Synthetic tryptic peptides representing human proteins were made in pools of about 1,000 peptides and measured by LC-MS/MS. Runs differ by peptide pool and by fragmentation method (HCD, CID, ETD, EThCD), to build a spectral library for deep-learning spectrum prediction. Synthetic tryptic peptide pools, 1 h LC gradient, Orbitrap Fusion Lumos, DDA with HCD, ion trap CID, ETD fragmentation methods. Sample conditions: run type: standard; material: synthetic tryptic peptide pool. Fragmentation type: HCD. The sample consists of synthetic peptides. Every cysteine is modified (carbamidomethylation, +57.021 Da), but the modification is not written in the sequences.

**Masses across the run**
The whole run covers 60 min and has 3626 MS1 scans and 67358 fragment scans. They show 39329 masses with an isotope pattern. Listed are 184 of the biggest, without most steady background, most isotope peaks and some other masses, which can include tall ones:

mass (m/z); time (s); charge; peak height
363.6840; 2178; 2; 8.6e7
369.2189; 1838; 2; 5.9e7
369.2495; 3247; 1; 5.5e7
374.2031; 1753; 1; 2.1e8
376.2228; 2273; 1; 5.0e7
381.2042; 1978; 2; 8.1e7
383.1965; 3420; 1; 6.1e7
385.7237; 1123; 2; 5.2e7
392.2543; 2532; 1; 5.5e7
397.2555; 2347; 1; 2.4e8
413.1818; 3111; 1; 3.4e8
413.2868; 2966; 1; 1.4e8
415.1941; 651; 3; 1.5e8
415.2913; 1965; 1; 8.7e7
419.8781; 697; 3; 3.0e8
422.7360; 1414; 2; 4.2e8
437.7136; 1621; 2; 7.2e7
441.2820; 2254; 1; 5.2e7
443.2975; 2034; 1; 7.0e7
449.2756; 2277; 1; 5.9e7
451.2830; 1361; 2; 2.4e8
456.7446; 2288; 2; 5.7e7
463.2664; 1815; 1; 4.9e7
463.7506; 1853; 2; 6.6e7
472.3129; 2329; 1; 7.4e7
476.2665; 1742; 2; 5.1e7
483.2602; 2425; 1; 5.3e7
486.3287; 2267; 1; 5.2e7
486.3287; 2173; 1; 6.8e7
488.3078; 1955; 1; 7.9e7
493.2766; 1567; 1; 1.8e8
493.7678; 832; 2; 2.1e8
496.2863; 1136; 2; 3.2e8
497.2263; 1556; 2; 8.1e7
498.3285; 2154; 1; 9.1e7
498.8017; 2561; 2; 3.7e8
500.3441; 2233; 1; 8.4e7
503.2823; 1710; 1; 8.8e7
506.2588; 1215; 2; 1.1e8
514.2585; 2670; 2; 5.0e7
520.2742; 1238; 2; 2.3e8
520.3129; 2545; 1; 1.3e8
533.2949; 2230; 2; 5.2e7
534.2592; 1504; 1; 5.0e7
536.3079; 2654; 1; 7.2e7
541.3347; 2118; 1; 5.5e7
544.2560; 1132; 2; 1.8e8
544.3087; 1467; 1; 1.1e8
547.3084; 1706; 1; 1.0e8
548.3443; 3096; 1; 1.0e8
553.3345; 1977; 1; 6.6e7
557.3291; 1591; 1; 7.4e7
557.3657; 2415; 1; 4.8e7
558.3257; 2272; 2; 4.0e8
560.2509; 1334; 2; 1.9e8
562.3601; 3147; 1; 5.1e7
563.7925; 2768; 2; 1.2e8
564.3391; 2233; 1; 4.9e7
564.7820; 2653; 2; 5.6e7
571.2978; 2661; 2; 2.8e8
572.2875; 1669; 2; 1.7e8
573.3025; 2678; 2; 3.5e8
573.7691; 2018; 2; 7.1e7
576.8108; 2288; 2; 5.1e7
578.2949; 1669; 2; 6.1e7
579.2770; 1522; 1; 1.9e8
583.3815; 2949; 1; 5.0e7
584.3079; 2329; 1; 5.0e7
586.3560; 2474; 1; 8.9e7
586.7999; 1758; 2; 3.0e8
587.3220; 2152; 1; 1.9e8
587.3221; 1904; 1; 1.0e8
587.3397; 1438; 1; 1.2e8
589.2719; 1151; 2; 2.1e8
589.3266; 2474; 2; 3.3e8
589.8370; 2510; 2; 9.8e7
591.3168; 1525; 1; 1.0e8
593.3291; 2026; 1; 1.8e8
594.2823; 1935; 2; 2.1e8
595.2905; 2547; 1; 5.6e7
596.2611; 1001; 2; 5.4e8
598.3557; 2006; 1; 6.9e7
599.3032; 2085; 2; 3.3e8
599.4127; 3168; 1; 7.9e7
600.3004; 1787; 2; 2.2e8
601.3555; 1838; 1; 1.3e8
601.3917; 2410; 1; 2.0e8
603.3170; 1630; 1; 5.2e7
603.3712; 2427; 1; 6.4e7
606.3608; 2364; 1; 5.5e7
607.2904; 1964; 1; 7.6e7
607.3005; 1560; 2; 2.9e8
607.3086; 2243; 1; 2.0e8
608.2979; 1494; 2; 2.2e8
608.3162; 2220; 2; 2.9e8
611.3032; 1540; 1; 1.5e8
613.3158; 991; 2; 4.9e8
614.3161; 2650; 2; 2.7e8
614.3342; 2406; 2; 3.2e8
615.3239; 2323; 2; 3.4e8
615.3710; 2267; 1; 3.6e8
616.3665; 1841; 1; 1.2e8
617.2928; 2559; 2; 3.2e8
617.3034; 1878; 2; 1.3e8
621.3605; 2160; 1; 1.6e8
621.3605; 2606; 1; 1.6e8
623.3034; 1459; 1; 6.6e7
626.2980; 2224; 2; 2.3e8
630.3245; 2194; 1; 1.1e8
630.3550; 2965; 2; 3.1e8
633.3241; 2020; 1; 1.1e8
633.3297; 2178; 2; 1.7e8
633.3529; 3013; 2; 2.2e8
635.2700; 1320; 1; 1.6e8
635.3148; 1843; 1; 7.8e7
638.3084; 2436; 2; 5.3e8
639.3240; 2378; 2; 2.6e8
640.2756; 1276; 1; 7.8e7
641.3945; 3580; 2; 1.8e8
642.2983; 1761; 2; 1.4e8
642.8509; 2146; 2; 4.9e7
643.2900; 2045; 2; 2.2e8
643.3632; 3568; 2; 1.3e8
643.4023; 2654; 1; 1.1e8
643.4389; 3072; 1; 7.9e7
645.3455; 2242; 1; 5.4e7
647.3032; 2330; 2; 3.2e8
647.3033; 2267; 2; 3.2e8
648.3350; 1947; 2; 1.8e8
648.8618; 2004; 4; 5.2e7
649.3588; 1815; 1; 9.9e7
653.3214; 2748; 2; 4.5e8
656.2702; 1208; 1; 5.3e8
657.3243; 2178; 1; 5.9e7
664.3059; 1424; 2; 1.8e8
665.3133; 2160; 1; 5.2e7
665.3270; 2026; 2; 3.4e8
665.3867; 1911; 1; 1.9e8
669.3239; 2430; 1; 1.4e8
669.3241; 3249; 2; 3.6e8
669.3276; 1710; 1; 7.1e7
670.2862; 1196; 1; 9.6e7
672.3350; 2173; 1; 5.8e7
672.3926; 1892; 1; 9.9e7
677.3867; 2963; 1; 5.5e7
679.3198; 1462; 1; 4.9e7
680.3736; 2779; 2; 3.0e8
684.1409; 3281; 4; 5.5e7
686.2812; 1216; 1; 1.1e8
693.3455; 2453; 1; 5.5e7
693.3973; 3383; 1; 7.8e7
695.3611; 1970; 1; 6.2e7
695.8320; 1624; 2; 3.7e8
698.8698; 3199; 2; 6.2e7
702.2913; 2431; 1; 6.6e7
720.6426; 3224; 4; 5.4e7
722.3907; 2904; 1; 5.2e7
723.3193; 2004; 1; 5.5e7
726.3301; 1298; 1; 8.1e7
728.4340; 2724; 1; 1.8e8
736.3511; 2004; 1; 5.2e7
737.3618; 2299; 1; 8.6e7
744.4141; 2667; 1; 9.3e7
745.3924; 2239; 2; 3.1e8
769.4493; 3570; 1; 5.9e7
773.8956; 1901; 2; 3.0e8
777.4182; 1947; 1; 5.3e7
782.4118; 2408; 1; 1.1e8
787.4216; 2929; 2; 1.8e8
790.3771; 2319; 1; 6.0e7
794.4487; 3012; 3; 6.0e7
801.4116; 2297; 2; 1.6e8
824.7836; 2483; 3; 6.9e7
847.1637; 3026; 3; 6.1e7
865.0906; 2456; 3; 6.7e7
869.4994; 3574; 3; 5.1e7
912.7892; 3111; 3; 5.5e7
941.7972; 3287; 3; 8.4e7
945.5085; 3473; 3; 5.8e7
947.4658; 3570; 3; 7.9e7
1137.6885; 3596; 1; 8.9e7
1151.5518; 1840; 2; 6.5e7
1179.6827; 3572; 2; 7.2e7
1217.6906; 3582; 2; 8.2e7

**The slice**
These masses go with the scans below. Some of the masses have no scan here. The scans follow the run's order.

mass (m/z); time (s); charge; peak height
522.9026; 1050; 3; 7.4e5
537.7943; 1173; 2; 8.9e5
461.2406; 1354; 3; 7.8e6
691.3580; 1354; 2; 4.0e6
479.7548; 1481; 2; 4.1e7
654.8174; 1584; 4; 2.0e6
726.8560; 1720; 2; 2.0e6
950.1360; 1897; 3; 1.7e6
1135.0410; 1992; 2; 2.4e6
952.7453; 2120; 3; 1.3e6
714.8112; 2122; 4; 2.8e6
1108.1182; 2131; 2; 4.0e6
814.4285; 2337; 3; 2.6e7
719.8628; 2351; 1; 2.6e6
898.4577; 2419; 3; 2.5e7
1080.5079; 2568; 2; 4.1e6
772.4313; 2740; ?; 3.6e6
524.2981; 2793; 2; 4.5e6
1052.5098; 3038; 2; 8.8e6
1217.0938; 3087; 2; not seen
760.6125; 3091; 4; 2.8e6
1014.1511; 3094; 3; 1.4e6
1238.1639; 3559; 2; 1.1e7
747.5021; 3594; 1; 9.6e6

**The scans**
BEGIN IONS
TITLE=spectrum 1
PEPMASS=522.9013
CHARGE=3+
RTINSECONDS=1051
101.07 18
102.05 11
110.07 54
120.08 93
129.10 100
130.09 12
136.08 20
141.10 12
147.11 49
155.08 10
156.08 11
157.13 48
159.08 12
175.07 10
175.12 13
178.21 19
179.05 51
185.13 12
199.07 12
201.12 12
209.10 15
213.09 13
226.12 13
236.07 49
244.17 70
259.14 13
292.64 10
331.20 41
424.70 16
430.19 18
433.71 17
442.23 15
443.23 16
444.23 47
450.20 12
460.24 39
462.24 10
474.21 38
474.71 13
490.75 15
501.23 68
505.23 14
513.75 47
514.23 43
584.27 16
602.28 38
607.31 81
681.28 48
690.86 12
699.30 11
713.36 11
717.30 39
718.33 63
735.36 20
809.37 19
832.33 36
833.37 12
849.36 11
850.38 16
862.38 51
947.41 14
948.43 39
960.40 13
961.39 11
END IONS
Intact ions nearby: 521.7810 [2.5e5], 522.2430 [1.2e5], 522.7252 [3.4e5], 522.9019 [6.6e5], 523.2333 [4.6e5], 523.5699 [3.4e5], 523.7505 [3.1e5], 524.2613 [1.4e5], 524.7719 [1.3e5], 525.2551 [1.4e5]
Annotated peaks:
101.07 → imm. Q
102.05 → imm. E
120.08 → imm. F
129.10 → y1-18
130.09 → y1-17
147.11 → y1
244.17 → y2
292.64 → b6-18(2+)
331.20 → y3
430.19 → b4
442.23 → y4-18
460.24 → y4
474.21 → y8-18(2+)
474.71 → y8-17(2+)
501.23 → b5
584.27 → b6-18
602.28 → b6
607.31 → y5
699.30 → b7-18
717.30 → b7
718.33 → y6-17
735.36 → y6
832.33 → b8
833.37 → y7-17
850.38 → y7
947.41 → y8-18
960.40 → b9
961.39 → b9 13C
Sequence: KGEDATDDQFESPK (99%)

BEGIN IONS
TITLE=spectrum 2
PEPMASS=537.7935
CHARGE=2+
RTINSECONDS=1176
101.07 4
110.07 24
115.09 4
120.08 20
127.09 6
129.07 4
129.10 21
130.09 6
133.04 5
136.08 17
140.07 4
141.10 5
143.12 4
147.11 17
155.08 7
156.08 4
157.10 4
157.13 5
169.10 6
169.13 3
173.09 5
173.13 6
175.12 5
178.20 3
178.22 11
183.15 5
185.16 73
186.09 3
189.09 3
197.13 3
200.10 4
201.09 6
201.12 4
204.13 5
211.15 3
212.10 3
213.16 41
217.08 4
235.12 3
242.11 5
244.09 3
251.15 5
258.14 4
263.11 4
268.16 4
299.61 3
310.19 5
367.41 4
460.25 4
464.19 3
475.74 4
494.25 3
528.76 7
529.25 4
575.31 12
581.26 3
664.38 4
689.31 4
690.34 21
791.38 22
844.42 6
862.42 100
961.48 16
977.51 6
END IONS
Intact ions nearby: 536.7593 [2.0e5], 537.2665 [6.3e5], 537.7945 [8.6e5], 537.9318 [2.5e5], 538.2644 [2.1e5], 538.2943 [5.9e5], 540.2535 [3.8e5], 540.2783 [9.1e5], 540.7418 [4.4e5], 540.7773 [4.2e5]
Annotated peaks:
129.10 → y1-18
130.09 → y1-17
147.11 → y1
155.08 → internal AT-18
173.09 → internal AT
173.13 → internal LS-28
185.16 → a2
189.09 → internal TD-28
201.12 → internal LS
204.13 → y2
213.16 → b2
217.08 → internal TD
258.14 → internal GLS
575.31 → y7
690.34 → y8
791.38 → y9
844.42 → y10-18
862.42 → y10
961.48 → y11
Sequence: IVATDGGGLSGK (99%)

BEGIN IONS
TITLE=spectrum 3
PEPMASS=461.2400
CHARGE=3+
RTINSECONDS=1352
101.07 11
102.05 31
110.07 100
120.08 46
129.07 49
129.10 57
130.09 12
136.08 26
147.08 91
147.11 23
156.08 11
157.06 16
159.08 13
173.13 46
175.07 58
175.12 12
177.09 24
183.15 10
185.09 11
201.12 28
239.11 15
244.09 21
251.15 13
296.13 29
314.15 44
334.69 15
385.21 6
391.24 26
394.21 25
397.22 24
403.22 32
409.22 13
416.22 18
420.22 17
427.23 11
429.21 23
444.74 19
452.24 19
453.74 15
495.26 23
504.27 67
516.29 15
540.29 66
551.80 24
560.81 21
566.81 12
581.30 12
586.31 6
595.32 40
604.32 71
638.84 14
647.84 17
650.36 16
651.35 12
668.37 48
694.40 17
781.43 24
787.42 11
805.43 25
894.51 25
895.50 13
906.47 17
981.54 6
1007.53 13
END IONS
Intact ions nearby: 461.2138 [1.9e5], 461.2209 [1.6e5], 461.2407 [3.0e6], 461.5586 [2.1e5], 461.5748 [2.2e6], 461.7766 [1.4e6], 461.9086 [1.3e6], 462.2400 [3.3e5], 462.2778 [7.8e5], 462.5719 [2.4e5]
Annotated peaks:
101.07 → imm. Q
110.07 → imm. H
147.08 → a2
157.06 → b2-18
159.08 → y2-18
173.13 → internal SL-28
175.07 → b2
177.09 → y2
201.12 → internal SL
239.11 → internal TH
244.09 → b3-18
251.15 → internal IH
296.13 → y3-18
314.15 → y3
334.69 → y6(2+)
394.21 → y7-18(2+)
403.22 → y7(2+)
409.22 → y4-18
427.23 → y4
444.74 → y8-18(2+)
453.74 → y8(2+)
495.26 → y9-18(2+)
504.27 → y9(2+)
551.80 → y10-18(2+)
560.81 → y10(2+)
595.32 → y11-18(2+)
604.32 → y11(2+)
638.84 → y12-18(2+)
647.84 → y12(2+)
650.36 → y6-18
651.35 → y6-17
668.37 → y6
787.42 → y7-18
805.43 → y7
906.47 → y8
1007.53 → y9
Sequence: SSSLTTHQIIHTG (99%)

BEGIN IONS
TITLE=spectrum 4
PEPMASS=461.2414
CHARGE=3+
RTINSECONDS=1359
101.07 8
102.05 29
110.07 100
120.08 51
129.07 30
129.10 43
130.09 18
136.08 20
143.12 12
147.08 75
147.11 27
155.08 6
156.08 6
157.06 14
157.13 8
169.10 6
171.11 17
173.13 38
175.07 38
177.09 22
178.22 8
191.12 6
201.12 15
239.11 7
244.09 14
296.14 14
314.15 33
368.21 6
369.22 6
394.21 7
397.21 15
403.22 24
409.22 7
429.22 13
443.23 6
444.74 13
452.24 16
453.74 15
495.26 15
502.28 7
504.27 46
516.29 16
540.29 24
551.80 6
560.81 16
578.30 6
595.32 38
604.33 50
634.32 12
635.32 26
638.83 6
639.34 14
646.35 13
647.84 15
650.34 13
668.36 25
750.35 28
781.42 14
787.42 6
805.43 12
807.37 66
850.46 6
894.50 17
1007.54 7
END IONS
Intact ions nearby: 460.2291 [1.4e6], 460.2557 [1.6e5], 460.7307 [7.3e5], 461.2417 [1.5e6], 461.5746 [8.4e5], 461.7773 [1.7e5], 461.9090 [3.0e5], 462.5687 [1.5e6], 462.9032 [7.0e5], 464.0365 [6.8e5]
The same precursor as scan 3 and at about the same time. The peaks in common include that scan's y3, y7, y7(2+), y8(2+), y9(2+), y10(2+), y11(2+) and y12(2+).
Annotated peaks:
101.07 → imm. Q
110.07 → imm. H
147.08 → a2
157.06 → b2-18
173.13 → internal SL-28
175.07 → b2
177.09 → y2
201.12 → internal SL
239.11 → internal TH
244.09 → b3-18
296.14 → y3-18
314.15 → y3
394.21 → y7-18(2+)
403.22 → y7(2+)
409.22 → y4-18
444.74 → y8-18(2+)
453.74 → y8(2+)
495.26 → y9-18(2+)
504.27 → y9(2+)
551.80 → y10-18(2+)
560.81 → y10(2+)
595.32 → y11-18(2+)
604.33 → y11(2+)
638.83 → y12-18(2+)
647.84 → y12(2+)
787.42 → y7-18
805.43 → y7
Sequence: SSSLTTHQIIHTG (99%)

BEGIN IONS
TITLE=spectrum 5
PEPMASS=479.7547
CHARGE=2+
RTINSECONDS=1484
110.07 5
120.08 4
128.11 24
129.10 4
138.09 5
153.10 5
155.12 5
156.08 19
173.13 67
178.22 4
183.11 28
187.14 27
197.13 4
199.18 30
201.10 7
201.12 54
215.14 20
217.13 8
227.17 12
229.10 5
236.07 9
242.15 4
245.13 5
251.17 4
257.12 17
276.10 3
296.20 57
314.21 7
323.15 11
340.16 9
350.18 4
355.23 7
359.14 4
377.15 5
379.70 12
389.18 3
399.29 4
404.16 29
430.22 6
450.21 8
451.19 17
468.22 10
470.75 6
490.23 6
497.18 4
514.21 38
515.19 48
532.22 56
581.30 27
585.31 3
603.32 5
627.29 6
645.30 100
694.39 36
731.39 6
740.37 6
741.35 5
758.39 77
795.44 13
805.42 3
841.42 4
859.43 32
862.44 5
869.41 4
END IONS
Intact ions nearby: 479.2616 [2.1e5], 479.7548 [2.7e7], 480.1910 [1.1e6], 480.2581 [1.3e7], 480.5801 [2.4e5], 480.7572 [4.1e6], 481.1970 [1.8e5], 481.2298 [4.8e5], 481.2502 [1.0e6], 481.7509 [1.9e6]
Annotated peaks:
110.07 → imm. H
156.08 → y1
173.13 → a2
183.11 → b2-18
187.14 → internal TL-28
197.13 → internal TL-18
199.18 → internal LI-28
201.12 → b2
215.14 → internal TL
227.17 → internal LI
242.15 → internal IQ
257.12 → y2
276.10 → internal QM(ox)
296.20 → b3-18
314.21 → b3
323.15 → y5(2+)
340.16 → y3-64
355.23 → internal LIQ
359.14 → internal QM(ox)T-18
377.15 → internal QM(ox)T
379.70 → y6(2+)
389.18 → internal IQM(ox)
404.16 → y3
430.22 → y7(2+)
468.22 → y4-64
470.75 → precursor-18(2+)
490.23 → internal IQM(ox)T
514.21 → y4-18
515.19 → y4-17
532.22 → y4
581.30 → y5-64
627.29 → y5-18
645.30 → y5
694.39 → y6-64
740.37 → y6-18
741.35 → y6-17
758.39 → y6
795.44 → y7-64
841.42 → y7-18
859.43 → y7
Sequence: VTLIQM(ox)TH (99%)

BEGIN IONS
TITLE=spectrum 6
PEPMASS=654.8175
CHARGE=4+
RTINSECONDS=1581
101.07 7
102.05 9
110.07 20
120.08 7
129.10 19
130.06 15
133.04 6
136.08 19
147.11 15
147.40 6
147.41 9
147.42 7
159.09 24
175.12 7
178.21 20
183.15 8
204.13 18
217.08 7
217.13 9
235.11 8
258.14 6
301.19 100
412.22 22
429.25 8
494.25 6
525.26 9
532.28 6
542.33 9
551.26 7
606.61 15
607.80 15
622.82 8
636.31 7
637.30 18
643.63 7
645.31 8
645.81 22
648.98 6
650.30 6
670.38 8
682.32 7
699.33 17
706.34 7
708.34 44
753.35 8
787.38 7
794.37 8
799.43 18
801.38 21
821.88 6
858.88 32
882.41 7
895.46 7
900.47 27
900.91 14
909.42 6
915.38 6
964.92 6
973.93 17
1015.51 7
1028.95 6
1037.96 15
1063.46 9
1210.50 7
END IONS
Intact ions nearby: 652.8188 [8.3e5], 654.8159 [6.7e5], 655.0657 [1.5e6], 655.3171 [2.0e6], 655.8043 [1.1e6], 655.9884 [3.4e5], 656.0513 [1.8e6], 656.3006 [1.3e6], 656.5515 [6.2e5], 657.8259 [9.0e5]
Annotated peaks:
101.07 → imm. Q
102.05 → imm. E
110.07 → imm. H
129.10 → y1-18
147.11 → y1
159.09 → imm. W
204.13 → y2
217.08 → internal DT
301.19 → y3
412.22 → y4-17
429.25 → y4
494.25 → b9(2+)
542.33 → y5
551.26 → b10(2+)
606.61 → b16(3+)
607.80 → b11(2+)
650.30 → precursor-18(4+)
670.38 → y6
682.32 → b6
699.33 → b13-18(2+)
708.34 → b13(2+)
753.35 → b7
799.43 → y7
801.38 → b14(2+)
858.88 → b15(2+)
900.47 → y8
900.91 → b16-17(2+)
909.42 → b16(2+)
964.92 → b17-18(2+)
973.93 → b17(2+)
1015.51 → y9
1028.95 → b18-18(2+)
1037.96 → b18(2+)
Sequence: LEHQSSAPHNISNWDTEQIQPGK (99%)

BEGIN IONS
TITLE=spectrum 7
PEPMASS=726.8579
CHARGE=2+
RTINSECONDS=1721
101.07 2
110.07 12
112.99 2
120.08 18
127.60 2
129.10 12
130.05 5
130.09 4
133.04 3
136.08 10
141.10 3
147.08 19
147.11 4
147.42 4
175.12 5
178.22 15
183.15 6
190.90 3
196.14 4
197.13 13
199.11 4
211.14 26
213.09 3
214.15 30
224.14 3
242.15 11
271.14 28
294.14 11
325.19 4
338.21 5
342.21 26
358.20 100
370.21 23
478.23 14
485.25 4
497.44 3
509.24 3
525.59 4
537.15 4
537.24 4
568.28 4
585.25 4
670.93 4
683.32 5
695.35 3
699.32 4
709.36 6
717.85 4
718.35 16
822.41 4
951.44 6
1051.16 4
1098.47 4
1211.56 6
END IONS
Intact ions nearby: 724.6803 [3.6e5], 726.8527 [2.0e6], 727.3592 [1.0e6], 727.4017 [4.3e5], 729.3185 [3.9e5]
Annotated peaks:
101.07 → a1
120.08 → imm. F
130.05 → y1-17
147.08 → y1
214.15 → a2
224.14 → b2-18
242.15 → b2
294.14 → y2
338.21 → b3-17
478.23 → y4
485.25 → b4-17
717.85 → precursor-18(2+)
718.35 → precursor-17(2+)
822.41 → y7
951.44 → y8
1098.47 → y9
1211.56 → y10
Sequence: QILM(ox)EEKSPSFQ (99%)

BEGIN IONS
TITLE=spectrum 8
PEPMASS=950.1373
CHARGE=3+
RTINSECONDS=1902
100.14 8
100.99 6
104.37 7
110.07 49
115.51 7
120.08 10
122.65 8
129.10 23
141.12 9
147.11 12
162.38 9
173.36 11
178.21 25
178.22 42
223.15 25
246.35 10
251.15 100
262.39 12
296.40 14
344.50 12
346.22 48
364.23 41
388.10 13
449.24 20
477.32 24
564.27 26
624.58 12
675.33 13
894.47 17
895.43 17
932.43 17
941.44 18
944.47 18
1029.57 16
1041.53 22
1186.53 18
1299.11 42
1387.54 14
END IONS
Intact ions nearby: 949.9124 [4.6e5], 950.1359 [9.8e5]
Annotated peaks:
110.07 → imm. H
120.08 → imm. F
129.10 → y1-18
147.11 → y1
223.15 → a2
251.15 → b2
346.22 → b3-18
364.23 → b3
449.24 → y4
477.32 → b4
894.47 → y9
1029.57 → b9
1041.53 → y10
1299.11 → y23(2+)
Sequence: HLIIHTGEKPYNCNEFGGAFIQSSK via the M+1 peak (90%)

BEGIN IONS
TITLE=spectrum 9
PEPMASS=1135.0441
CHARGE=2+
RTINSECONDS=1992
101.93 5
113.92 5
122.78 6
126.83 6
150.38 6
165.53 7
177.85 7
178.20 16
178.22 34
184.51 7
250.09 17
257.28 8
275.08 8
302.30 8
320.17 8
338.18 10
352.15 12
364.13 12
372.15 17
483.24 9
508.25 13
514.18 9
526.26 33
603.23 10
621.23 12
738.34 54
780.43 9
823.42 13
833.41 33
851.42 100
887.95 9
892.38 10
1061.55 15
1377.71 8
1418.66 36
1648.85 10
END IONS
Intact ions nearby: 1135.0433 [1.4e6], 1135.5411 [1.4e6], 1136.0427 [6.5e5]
Annotated peaks:
250.09 → y2
275.08 → internal NC
320.17 → b3-18
338.18 → b3
364.13 → y3
372.15 → internal QEN
508.25 → b5-18
526.26 → b5
621.23 → y5
738.34 → b7
823.42 → a8
833.41 → b8-18
851.42 → b8
892.38 → y8
1061.55 → b10
1377.71 → b13
1418.66 → y13
1648.85 → b16
Sequence: ISHTSPDIPLSTQTGIQENCA (90%)

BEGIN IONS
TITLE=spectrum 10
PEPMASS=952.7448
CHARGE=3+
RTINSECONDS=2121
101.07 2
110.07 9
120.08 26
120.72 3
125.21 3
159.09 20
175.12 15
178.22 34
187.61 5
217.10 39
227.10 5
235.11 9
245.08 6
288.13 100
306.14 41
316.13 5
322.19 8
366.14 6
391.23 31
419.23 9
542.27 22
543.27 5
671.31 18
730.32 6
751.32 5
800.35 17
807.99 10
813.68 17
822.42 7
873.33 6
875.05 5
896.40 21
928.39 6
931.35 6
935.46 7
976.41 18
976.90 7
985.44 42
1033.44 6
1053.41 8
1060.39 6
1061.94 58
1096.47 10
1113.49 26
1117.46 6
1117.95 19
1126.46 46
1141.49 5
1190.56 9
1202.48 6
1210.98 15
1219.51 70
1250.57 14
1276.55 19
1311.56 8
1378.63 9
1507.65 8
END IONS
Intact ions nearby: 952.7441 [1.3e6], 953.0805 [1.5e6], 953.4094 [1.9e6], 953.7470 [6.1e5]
Annotated peaks:
101.07 → imm. Q
110.07 → imm. H
120.08 → imm. F
159.09 → imm. W
175.12 → y1
217.10 → b2-18
235.11 → b2
288.13 → b3-18
306.14 → b3
316.13 → internal WE
322.19 → y2
391.23 → a4
419.23 → b4
542.27 → y4
543.27 → y4 13C
671.31 → y5
800.35 → y6
896.40 → y14(2+)
976.41 → y15(2+)
976.90 → y15(2+) 13C
985.44 → y8
1033.44 → y16(2+)
1053.41 → y17-17(2+)
1061.94 → y17(2+)
1096.47 → y9-17
1113.49 → y9
1117.46 → y18-18(2+)
1117.95 → y18-17(2+)
1126.46 → y18(2+)
1210.98 → y19-17(2+)
1219.51 → y19(2+)
1250.57 → y10
1311.56 → y21(2+)
1378.63 → y11
1507.65 → y12
Sequence: FSAIWEGNCHFEQHQGQEEGYFR (99%)

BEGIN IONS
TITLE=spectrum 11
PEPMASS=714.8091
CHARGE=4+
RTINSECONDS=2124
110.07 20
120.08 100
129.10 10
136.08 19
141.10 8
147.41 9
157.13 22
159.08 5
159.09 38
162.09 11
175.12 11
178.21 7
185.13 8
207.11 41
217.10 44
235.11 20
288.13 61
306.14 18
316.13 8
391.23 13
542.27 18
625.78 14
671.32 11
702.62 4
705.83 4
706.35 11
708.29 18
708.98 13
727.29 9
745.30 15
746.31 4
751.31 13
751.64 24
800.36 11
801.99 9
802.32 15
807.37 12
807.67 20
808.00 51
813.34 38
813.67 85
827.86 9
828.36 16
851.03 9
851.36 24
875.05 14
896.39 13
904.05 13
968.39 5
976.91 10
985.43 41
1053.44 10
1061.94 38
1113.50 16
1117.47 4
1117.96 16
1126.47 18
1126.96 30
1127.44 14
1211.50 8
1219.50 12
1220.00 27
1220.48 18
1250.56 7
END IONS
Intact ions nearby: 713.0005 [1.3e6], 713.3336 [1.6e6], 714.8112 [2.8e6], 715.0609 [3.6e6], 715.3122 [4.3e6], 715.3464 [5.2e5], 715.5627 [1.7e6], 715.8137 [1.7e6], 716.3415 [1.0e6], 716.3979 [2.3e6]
The same neutral mass as scan 10, in a different charge state and at about the same time. The peaks in common include scan 10's y6, y8, y9, y10, y14(2+), y17(2+), y18(2+) and y19(2+).
Annotated peaks:
110.07 → imm. H
120.08 → imm. F
136.08 → imm. Y
157.13 → internal AI-28
159.08 → internal SA
159.09 → imm. W
175.12 → y1
185.13 → internal AI
207.11 → a2
217.10 → b2-18
235.11 → b2
288.13 → b3-18
306.14 → b3
316.13 → internal WE
542.27 → y4
625.78 → y10(2+)
671.32 → y5
708.29 → y17(3+)
751.31 → y18(3+)
751.64 → y18(3+) 13C
800.36 → y6
813.34 → y19(3+)
813.67 → y19(3+) 13C
827.86 → y13(2+)
828.36 → y13(2+) 13C
851.03 → y20(3+)
851.36 → y20(3+) 13C
896.39 → y14(2+)
985.43 → y8
1053.44 → y17-17(2+)
1061.94 → y17(2+)
1113.50 → y9
1117.96 → y18-17(2+)
1126.47 → y18(2+)
1126.96 → y18(2+) 13C
1127.44 → y18(2+) 13C2
1219.50 → y19(2+)
1220.00 → y19(2+) 13C
1220.48 → y19(2+) 13C2
1250.56 → y10
Sequence: FSAIWEGNCHFEQHQGQEEGYFR (99%)

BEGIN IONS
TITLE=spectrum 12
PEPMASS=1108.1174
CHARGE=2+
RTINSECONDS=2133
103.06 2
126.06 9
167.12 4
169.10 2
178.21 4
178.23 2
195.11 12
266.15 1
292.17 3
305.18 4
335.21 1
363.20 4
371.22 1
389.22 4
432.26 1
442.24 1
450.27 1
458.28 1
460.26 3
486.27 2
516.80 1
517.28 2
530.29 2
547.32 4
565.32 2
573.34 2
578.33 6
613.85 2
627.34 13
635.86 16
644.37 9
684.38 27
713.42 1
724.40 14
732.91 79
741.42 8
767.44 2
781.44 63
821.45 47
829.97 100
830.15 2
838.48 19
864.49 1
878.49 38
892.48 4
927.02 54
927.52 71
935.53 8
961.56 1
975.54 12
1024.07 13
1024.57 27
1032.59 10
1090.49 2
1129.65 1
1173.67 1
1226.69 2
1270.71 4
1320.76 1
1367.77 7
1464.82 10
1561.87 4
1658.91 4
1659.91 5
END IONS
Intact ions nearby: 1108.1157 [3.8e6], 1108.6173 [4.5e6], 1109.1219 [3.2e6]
Annotated peaks:
167.12 → internal PP-28
169.10 → b2
195.11 → internal PP
266.15 → b3
292.17 → internal PPP
305.18 → y3
335.21 → a4
363.20 → b4
389.22 → internal PPPP
432.26 → a5
450.27 → internal PPLAA
460.26 → b5
486.27 → internal PPPPP
517.28 → internal PPPPGA
530.29 → y6
547.32 → internal PPPLAA
573.34 → internal PPPPLA
578.33 → y13-18(2+)
627.34 → y7
635.86 → y14(2+)
684.38 → y15(2+)
724.40 → y8
732.91 → y16(2+)
781.44 → y17(2+)
821.45 → y9
829.97 → y18(2+)
878.49 → y19(2+)
892.48 → y10
927.02 → y20(2+)
927.52 → b10-18
975.54 → y21(2+)
1024.07 → y22(2+)
1024.57 → b11-18
1173.67 → y13
1270.71 → y14
1367.77 → y15
1464.82 → y16
1561.87 → y17
1658.91 → y18
1659.91 → y18 13C
Sequence: PAPPPPPPPPPPLAAPPPPGASAK (99%)

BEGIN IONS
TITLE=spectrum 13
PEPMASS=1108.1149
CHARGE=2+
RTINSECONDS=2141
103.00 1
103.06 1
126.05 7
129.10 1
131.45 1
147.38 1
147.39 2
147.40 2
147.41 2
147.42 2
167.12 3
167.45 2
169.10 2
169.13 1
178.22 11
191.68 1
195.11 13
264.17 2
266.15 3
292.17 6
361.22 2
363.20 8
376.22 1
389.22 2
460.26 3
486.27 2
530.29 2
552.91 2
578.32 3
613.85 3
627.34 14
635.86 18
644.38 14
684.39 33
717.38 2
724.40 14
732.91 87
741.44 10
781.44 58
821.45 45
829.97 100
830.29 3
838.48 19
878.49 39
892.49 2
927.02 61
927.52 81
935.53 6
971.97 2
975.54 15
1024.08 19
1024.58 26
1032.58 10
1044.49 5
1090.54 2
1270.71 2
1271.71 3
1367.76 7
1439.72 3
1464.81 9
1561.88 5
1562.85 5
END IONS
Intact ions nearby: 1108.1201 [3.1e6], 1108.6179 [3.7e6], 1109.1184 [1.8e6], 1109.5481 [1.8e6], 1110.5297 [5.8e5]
The same precursor as scan 12 and at about the same time. Recurring here: that scan's y16(2+), y17, y17(2+), y18(2+), y19(2+), y20(2+), y21(2+) and y22(2+).
Annotated peaks:
129.10 → y1-18
167.12 → internal PP-28
169.10 → b2
195.11 → internal PP
266.15 → b3
292.17 → internal PPP
363.20 → b4
376.22 → y4
389.22 → internal PPPP
460.26 → b5
486.27 → internal PPPPP
530.29 → y6
627.34 → y7
635.86 → y14(2+)
684.39 → y15(2+)
724.40 → y8
732.91 → y16(2+)
781.44 → y17(2+)
821.45 → y9
829.97 → y18(2+)
878.49 → y19(2+)
892.49 → y10
927.02 → y20(2+)
927.52 → y20(2+) 13C
975.54 → y21(2+)
1024.08 → y22(2+)
1024.58 → y22(2+) 13C
1270.71 → y14
1271.71 → y14 13C
1367.76 → y15
1561.88 → y17
Sequence: PAPPPPPPPPPPLAAPPPPGASAK (99%)

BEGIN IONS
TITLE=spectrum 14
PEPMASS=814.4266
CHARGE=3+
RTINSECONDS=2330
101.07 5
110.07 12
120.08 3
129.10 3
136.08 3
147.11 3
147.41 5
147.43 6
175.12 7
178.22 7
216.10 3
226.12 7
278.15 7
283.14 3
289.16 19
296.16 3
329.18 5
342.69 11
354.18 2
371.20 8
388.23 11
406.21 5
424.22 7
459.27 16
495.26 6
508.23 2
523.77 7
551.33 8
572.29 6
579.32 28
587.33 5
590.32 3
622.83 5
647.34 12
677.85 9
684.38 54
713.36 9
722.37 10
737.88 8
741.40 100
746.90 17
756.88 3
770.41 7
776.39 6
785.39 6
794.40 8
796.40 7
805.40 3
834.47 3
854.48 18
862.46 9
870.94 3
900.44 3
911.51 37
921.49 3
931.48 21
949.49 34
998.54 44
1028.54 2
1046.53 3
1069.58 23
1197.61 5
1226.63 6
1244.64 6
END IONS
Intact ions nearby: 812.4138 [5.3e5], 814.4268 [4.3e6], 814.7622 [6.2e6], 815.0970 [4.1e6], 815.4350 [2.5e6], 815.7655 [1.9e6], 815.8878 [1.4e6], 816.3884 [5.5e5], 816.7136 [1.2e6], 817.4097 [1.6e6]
Annotated peaks:
101.07 → a2
110.07 → imm. H
175.12 → y1
216.10 → b3
226.12 → internal PQ
278.15 → internal PPT-18
283.14 → internal GPQ
289.16 → y3
296.16 → internal PPT
329.18 → b4
342.69 → y7(2+)
354.18 → internal GPQA
371.20 → y8(2+)
388.23 → y4
424.22 → internal PPTQ
459.27 → y5
495.26 → internal PPTQA
508.23 → internal HPWS
523.77 → b10(2+)
551.33 → a6
572.29 → b11(2+)
579.32 → b6
587.33 → y6
590.32 → y13-18(2+)
622.83 → b12(2+)
677.85 → b13-18(2+)
684.38 → y7
713.36 → b14-18(2+)
722.37 → b14(2+)
737.88 → y16-18(2+)
741.40 → y8
746.90 → y16(2+)
756.88 → b15-18(2+)
785.39 → b16-18(2+)
794.40 → b16(2+)
834.47 → a8
854.48 → y9
862.46 → b8
870.94 → b18-17(2+)
911.51 → y10
921.49 → a9
931.48 → b9-18
949.49 → b9
998.54 → y11
1028.54 → b10-18
1046.53 → b10
1069.58 → y12
1197.61 → y13
1226.63 → b12-18
1244.64 → b12
Sequence: GASLLHPWSPPTQASGLGPQAVGGR (99%)

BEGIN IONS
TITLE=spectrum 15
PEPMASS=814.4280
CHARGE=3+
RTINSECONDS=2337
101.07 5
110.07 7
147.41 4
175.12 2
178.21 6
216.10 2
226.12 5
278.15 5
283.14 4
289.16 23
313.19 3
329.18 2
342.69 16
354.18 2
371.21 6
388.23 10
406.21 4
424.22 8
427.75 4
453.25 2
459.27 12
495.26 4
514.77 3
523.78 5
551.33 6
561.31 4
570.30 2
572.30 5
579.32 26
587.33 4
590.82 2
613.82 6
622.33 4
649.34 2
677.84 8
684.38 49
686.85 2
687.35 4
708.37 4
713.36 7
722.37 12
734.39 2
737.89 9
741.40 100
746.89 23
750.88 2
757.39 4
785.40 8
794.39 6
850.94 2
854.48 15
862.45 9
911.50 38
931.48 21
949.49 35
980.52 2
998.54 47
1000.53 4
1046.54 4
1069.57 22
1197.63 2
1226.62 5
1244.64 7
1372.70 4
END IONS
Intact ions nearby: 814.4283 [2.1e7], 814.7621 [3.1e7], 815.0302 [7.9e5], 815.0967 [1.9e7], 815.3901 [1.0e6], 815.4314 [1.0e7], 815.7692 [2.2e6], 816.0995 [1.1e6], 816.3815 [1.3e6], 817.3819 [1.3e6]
The same precursor as scan 14 and at about the same time. Recurring here: scan 14's y8, y8(2+), y9, y10, y11, y12, y13 and y16(2+).
Annotated peaks:
101.07 → a2
110.07 → imm. H
175.12 → y1
216.10 → b3
226.12 → internal PQ
283.14 → internal GPQ
289.16 → y3
329.18 → b4
342.69 → y7(2+)
354.18 → internal GPQA
371.21 → y8(2+)
388.23 → y4
424.22 → internal PPTQ
427.75 → y9(2+)
453.25 → internal PQAVG
459.27 → y5
495.26 → internal PPTQA
514.77 → b10-18(2+)
523.78 → b10(2+)
551.33 → a6
561.31 → b6-18
570.30 → y6-17
572.30 → b11(2+)
579.32 → b6
587.33 → y6
613.82 → b12-18(2+)
677.84 → b13-18(2+)
684.38 → y7
686.85 → b13(2+)
713.36 → b14-18(2+)
722.37 → b14(2+)
737.89 → y16-18(2+)
741.40 → y8
746.89 → y16(2+)
785.40 → b16-18(2+)
794.39 → b16(2+)
850.94 → b17(2+)
854.48 → y9
862.45 → b8
911.50 → y10
931.48 → b9-18
949.49 → b9
980.52 → y11-18
998.54 → y11
1046.54 → b10
1069.57 → y12
1197.63 → y13
1226.62 → b12-18
1244.64 → b12
1372.70 → b13
Sequence: GASLLHPWSPPTQASGLGPQAVGGR (99%)

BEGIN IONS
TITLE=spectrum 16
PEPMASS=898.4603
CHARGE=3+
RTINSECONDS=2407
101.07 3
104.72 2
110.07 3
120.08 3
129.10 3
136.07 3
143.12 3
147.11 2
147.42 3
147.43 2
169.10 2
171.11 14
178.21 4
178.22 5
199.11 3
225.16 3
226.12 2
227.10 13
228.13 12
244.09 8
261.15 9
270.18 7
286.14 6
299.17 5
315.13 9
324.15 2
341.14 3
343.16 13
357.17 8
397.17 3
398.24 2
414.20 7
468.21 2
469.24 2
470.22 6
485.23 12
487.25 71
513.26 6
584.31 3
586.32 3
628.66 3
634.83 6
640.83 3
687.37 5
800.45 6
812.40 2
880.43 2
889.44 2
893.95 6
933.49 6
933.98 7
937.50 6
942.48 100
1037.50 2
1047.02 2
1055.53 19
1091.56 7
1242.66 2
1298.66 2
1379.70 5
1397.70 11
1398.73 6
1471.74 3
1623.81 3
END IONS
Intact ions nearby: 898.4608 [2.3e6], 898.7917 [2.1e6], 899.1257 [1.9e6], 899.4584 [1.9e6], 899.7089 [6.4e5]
Annotated peaks:
101.07 → imm. Q
110.07 → imm. H
120.08 → imm. F
129.10 → y1-18
136.07 → imm. Y
143.12 → a2
147.11 → y1
169.10 → internal AP
171.11 → b2
199.11 → internal PE-28
227.10 → internal PE
228.13 → internal VQ
244.09 → internal QD
261.15 → y2
270.18 → b3
299.17 → internal AVQ
315.13 → internal QDA
324.15 → internal PEP
341.14 → internal PEN
343.16 → internal VQD
398.24 → b4
414.20 → internal AVQD
469.24 → y4-18
470.22 → y4-17
487.25 → y4
513.26 → b5
584.31 → b6
586.32 → y5
687.37 → y6
800.45 → y7
889.44 → b9-18
893.95 → y16(2+)
933.49 → y17-18(2+)
933.98 → y17-17(2+)
937.50 → y8
942.48 → y17(2+)
1047.02 → y19-17(2+)
1055.53 → y19(2+)
1242.66 → y11
1471.74 → y13
Sequence: VAVQDAPEPPAFTQAAYHLTVPENK (99%)

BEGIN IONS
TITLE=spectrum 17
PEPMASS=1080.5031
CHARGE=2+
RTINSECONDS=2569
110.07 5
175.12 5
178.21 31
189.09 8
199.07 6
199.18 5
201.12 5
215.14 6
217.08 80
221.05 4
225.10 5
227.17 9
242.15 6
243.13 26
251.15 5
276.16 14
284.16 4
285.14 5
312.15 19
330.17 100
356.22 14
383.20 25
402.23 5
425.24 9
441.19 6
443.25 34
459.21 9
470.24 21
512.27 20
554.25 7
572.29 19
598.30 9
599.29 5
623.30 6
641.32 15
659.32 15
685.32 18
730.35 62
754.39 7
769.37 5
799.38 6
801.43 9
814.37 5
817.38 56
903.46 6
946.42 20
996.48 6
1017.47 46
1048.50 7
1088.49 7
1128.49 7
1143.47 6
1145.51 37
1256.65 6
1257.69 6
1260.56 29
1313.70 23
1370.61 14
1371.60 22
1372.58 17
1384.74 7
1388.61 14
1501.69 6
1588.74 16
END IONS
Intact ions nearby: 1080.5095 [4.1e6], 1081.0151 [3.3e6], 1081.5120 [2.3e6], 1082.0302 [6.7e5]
Annotated peaks:
110.07 → imm. H
189.09 → a2
199.07 → b2-18
199.18 → internal IL-28
201.12 → internal SL
215.14 → internal EI-28
217.08 → b2
225.10 → internal SH
227.17 → internal IL
242.15 → internal LQ
243.13 → internal EI
251.15 → internal HL
312.15 → b3-18
330.17 → b3
356.22 → internal EIL
383.20 → y4
425.24 → b4-18
443.25 → b4
470.24 → y5
572.29 → b5
598.30 → internal PYSHL
599.29 → internal PYSHL 13C
641.32 → b6-18
659.32 → b6
730.35 → y7
754.39 → b7-18
799.38 → y8-18
817.38 → y8
946.42 → y9
1017.47 → y10
1088.49 → y11
1145.51 → y12
1260.56 → y13
1370.61 → y14-18
1371.60 → y14-17
1372.58 → y14-17 13C
1388.61 → y14
1501.69 → y15
1588.74 → y16
Sequence: SEILESLQDGAAESPYSHLGG (99%)

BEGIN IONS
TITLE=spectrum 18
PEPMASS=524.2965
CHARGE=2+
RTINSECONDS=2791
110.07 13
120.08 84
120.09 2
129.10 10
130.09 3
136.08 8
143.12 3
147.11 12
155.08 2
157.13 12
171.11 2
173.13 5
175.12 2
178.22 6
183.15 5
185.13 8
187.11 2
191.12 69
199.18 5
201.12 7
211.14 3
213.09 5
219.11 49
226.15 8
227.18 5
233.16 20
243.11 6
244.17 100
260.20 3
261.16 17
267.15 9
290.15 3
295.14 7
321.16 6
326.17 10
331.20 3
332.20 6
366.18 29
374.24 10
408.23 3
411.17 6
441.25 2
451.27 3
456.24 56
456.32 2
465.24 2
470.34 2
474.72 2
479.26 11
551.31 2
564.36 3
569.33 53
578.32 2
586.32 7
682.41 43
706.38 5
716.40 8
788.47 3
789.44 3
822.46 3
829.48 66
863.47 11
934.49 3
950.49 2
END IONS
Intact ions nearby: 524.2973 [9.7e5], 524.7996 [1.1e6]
Annotated peaks:
120.08 → imm. F
129.10 → y1-18
130.09 → y1-17
147.11 → y1
183.15 → internal LP-28
191.12 → a2
199.18 → internal IL-28
211.14 → internal LP
213.09 → internal PD
219.11 → b2
226.15 → y2-18
227.18 → internal IL
233.16 → internal FI-28
244.17 → y2
261.16 → internal FI
267.15 → internal FF-28
295.14 → internal FF
326.17 → internal LPD
366.18 → b3
374.24 → internal FIL
408.23 → internal FFI
451.27 → a4
456.24 → y4
479.26 → b4
551.31 → y5-18
569.33 → y5
682.41 → y6
829.48 → y7
Sequence: AFFILPDPK (99%)

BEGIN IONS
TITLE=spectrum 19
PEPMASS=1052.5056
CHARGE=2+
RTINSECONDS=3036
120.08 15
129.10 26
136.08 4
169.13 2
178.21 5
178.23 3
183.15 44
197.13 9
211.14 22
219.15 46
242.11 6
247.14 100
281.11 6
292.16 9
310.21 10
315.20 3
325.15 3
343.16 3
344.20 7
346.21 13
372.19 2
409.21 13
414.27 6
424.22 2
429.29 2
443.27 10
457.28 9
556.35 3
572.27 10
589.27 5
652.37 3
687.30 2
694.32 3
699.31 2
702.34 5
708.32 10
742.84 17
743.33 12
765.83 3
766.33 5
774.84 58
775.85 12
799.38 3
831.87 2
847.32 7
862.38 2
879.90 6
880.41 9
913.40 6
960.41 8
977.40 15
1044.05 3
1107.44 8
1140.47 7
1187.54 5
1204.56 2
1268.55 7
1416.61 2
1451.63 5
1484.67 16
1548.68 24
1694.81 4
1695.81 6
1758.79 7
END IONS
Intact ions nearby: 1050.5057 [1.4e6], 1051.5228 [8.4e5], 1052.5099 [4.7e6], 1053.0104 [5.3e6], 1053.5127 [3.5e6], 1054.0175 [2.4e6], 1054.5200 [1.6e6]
Annotated peaks:
120.08 → imm. F
136.08 → imm. Y
169.13 → internal VP-28
183.15 → internal PL-28
197.13 → internal VP
211.14 → internal PL
219.15 → a2
242.11 → internal PGS
247.14 → b2
281.11 → y2
292.16 → internal YK
310.21 → internal VPL
343.16 → internal PGST
344.20 → internal FVP
346.21 → b3
409.21 → y3
443.27 → b4
457.28 → internal FVPL
556.35 → b5
572.27 → y4
589.27 → internal PGSTVM(ox)
687.30 → y5
742.84 → y13-64(2+)
765.83 → y13-18(2+)
766.33 → y13-17(2+)
774.84 → y13(2+)
847.32 → y6
879.90 → y15(2+)
880.41 → y15(2+) 13C
960.41 → y7
1107.44 → y8
1451.63 → y12
1484.67 → y13-64
1548.68 → y13
1694.81 → y15-64
1695.81 → b15
1758.79 → y15
Sequence: VFVPLPGSTVM(ox)LCDYKFD (99%)

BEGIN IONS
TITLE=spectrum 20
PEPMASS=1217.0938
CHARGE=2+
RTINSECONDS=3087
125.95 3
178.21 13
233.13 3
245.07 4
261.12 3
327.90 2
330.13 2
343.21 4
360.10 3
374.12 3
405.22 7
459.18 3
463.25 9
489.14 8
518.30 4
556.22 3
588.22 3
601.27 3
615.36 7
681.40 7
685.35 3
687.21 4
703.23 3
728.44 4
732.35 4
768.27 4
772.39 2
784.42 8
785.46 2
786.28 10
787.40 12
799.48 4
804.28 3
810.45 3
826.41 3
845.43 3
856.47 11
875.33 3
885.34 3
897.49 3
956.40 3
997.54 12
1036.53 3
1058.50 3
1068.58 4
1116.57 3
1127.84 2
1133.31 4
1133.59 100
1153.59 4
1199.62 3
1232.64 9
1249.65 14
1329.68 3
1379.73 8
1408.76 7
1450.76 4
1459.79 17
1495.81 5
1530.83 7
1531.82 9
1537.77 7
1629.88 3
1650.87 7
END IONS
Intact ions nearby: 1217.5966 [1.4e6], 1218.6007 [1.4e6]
Annotated peaks:
330.13 → b3
360.10 → internal DDE
374.12 → internal DEE
405.22 → internal LPGH
459.18 → b4
463.25 → y4
489.14 → internal DDEE
518.30 → internal PGHLL
588.22 → b5
615.36 → internal PLPGHL
703.23 → b6
732.35 → y7
786.28 → b7-18
804.28 → b7
845.43 → y8
885.34 → b8-18
956.40 → b9-18
1249.65 → y12
1459.79 → y14
1530.83 → y15
1531.82 → y15 13C
1629.88 → y16
Sequence: VDDEEDTVAPLPGHLLGPDPYAL (99%)

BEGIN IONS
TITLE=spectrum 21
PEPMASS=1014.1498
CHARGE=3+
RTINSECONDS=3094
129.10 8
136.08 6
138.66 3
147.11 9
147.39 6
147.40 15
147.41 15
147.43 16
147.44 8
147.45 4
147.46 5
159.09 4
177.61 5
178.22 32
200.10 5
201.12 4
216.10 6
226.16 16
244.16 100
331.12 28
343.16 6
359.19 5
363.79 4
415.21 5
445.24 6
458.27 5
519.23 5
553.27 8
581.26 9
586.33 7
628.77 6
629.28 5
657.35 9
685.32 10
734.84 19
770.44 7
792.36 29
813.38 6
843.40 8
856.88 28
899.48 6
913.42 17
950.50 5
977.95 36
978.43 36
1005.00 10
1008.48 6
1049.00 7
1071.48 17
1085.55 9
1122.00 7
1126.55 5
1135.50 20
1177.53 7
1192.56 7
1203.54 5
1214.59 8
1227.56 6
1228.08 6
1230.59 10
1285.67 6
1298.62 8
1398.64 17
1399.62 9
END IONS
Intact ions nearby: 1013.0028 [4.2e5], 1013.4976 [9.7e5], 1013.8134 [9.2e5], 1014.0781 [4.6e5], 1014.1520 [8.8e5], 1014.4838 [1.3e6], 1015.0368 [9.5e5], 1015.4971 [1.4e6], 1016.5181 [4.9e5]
Annotated peaks:
129.10 → y1-18
147.11 → y1
159.09 → imm. W
200.10 → internal AQ
216.10 → b2
226.16 → y2-18
244.16 → y2
331.12 → b3
343.16 → internal QVD
359.19 → y3
458.27 → y4
553.27 → a5
581.26 → b5
586.33 → y5
628.77 → b11(2+)
629.28 → b11(2+) 13C
657.35 → y6
685.32 → b12(2+)
734.84 → b13(2+)
770.44 → y7
792.36 → b14(2+)
856.88 → b15(2+)
899.48 → y8
913.42 → b16(2+)
977.95 → b17(2+)
1085.55 → y9
1135.50 → b19(2+)
1214.59 → y10
1227.56 → b21(2+)
1228.08 → b21(2+) 13C
1298.62 → y22(2+)
1398.64 → b24(2+)
Sequence: SQDLHCGACRALVDELEWEIAQVDPK via the M+1 peak (99%)

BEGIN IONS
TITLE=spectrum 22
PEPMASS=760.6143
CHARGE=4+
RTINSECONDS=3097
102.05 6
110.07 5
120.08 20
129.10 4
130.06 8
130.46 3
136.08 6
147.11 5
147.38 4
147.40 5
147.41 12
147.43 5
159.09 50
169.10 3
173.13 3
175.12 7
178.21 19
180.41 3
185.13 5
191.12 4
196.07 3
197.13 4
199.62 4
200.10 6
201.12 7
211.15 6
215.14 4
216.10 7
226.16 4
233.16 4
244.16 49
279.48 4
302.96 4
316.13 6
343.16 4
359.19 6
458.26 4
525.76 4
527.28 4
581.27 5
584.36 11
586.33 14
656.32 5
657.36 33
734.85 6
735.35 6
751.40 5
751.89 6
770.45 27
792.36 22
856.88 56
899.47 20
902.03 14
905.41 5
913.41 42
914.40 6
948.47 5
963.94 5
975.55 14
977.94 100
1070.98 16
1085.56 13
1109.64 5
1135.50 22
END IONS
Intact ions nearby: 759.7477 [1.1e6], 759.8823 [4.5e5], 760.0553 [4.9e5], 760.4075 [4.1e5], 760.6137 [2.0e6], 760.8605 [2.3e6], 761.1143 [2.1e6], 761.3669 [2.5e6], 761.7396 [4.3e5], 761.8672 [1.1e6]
Annotated peaks:
102.05 → imm. E
110.07 → imm. H
129.10 → y1-18
147.11 → y1
159.09 → imm. W
185.13 → internal AL
200.10 → internal AQ
216.10 → b2
226.16 → y2-18
244.16 → y2
316.13 → internal EW
343.16 → internal QVD
359.19 → y3
458.26 → y4
581.27 → b5
586.33 → y5
657.36 → y6
734.85 → b13(2+)
735.35 → b13(2+) 13C
770.45 → y7
792.36 → b14(2+)
856.88 → b15(2+)
899.47 → y8
913.41 → b16(2+)
977.94 → b17(2+)
1070.98 → b18(2+)
1085.56 → y9
1135.50 → b19(2+)
Sequence: SQDLHCGACRALVDELEWEIAQVDPK (99%)

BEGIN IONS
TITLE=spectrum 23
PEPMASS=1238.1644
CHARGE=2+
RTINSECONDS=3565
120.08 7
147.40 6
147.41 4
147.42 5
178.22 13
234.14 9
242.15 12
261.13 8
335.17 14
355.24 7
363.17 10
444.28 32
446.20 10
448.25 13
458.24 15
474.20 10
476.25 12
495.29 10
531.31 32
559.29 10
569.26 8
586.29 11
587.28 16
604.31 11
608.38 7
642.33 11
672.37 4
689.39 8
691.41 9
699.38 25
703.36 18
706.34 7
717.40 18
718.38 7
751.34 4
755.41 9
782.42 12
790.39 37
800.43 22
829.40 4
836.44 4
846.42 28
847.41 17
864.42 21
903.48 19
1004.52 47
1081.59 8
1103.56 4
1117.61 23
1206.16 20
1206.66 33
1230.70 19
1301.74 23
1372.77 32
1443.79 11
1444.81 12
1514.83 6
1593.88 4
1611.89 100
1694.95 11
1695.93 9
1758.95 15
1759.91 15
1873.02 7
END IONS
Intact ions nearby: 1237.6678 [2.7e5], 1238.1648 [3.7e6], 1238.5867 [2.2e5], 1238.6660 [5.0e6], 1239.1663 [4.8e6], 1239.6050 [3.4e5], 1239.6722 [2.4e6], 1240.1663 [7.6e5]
Annotated peaks:
120.08 → imm. F
234.14 → y2
242.15 → internal LQ
261.13 → internal LM(ox)
335.17 → a4
355.24 → internal LQL
363.17 → b4
444.28 → y4
448.25 → a5
458.24 → b5-18
476.25 → b5
495.29 → internal PAAAAL
531.31 → y5
586.29 → b6-18
587.28 → b6-17
604.31 → b6
689.39 → a7
699.38 → b7-18
703.36 → y7
717.40 → b7
790.39 → y8
800.43 → b8-64
836.44 → a8
846.42 → b8-18
847.41 → b8-17
864.42 → b8
903.48 → y9
1004.52 → y10
1103.56 → b11
1117.61 → y11
1206.16 → precursor-64(2+)
1206.66 → precursor-64(2+) 13C
1230.70 → y12
1301.74 → y13
1372.77 → y14
1443.79 → y15
1444.81 → y15 13C
1514.83 → y16
1593.88 → y17-18
1611.89 → y17
1694.95 → y18-64
1695.93 → y18-64 13C
1758.95 → y18
Sequence: GTGFLQLM(ox)PAAAALITLSGDSPLSK (99%)

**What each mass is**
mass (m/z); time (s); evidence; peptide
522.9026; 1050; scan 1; KGEDATDDQFESPK
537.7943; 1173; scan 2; IVATDGGGLSGK
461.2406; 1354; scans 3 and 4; SSSLTTHQIIHTG
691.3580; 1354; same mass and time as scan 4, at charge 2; SSSLTTHQIIHTG
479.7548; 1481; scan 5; VTLIQM(ox)TH
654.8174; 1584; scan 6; LEHQSSAPHNISNWDTEQIQPGK
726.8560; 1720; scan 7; QILM(ox)EEKSPSFQ
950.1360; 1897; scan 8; HLIIHTGEKPYNCNEFGGAFIQSSK via the M+1 peak
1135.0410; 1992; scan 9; ISHTSPDIPLSTQTGIQENCA
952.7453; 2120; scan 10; FSAIWEGNCHFEQHQGQEEGYFR
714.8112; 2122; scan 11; FSAIWEGNCHFEQHQGQEEGYFR
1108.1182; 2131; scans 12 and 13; PAPPPPPPPPPPLAAPPPPGASAK
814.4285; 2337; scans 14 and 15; GASLLHPWSPPTQASGLGPQAVGGR
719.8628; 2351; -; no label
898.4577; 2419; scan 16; VAVQDAPEPPAFTQAAYHLTVPENK
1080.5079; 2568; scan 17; SEILESLQDGAAESPYSHLGG
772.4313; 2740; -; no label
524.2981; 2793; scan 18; AFFILPDPK
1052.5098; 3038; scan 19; VFVPLPGSTVM(ox)LCDYKFD
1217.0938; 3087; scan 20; VDDEEDTVAPLPGHLLGPDPYAL
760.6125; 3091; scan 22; SQDLHCGACRALVDELEWEIAQVDPK
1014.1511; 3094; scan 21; SQDLHCGACRALVDELEWEIAQVDPK via the M+1 peak
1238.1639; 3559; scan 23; GTGFLQLM(ox)PAAAALITLSGDSPLSK
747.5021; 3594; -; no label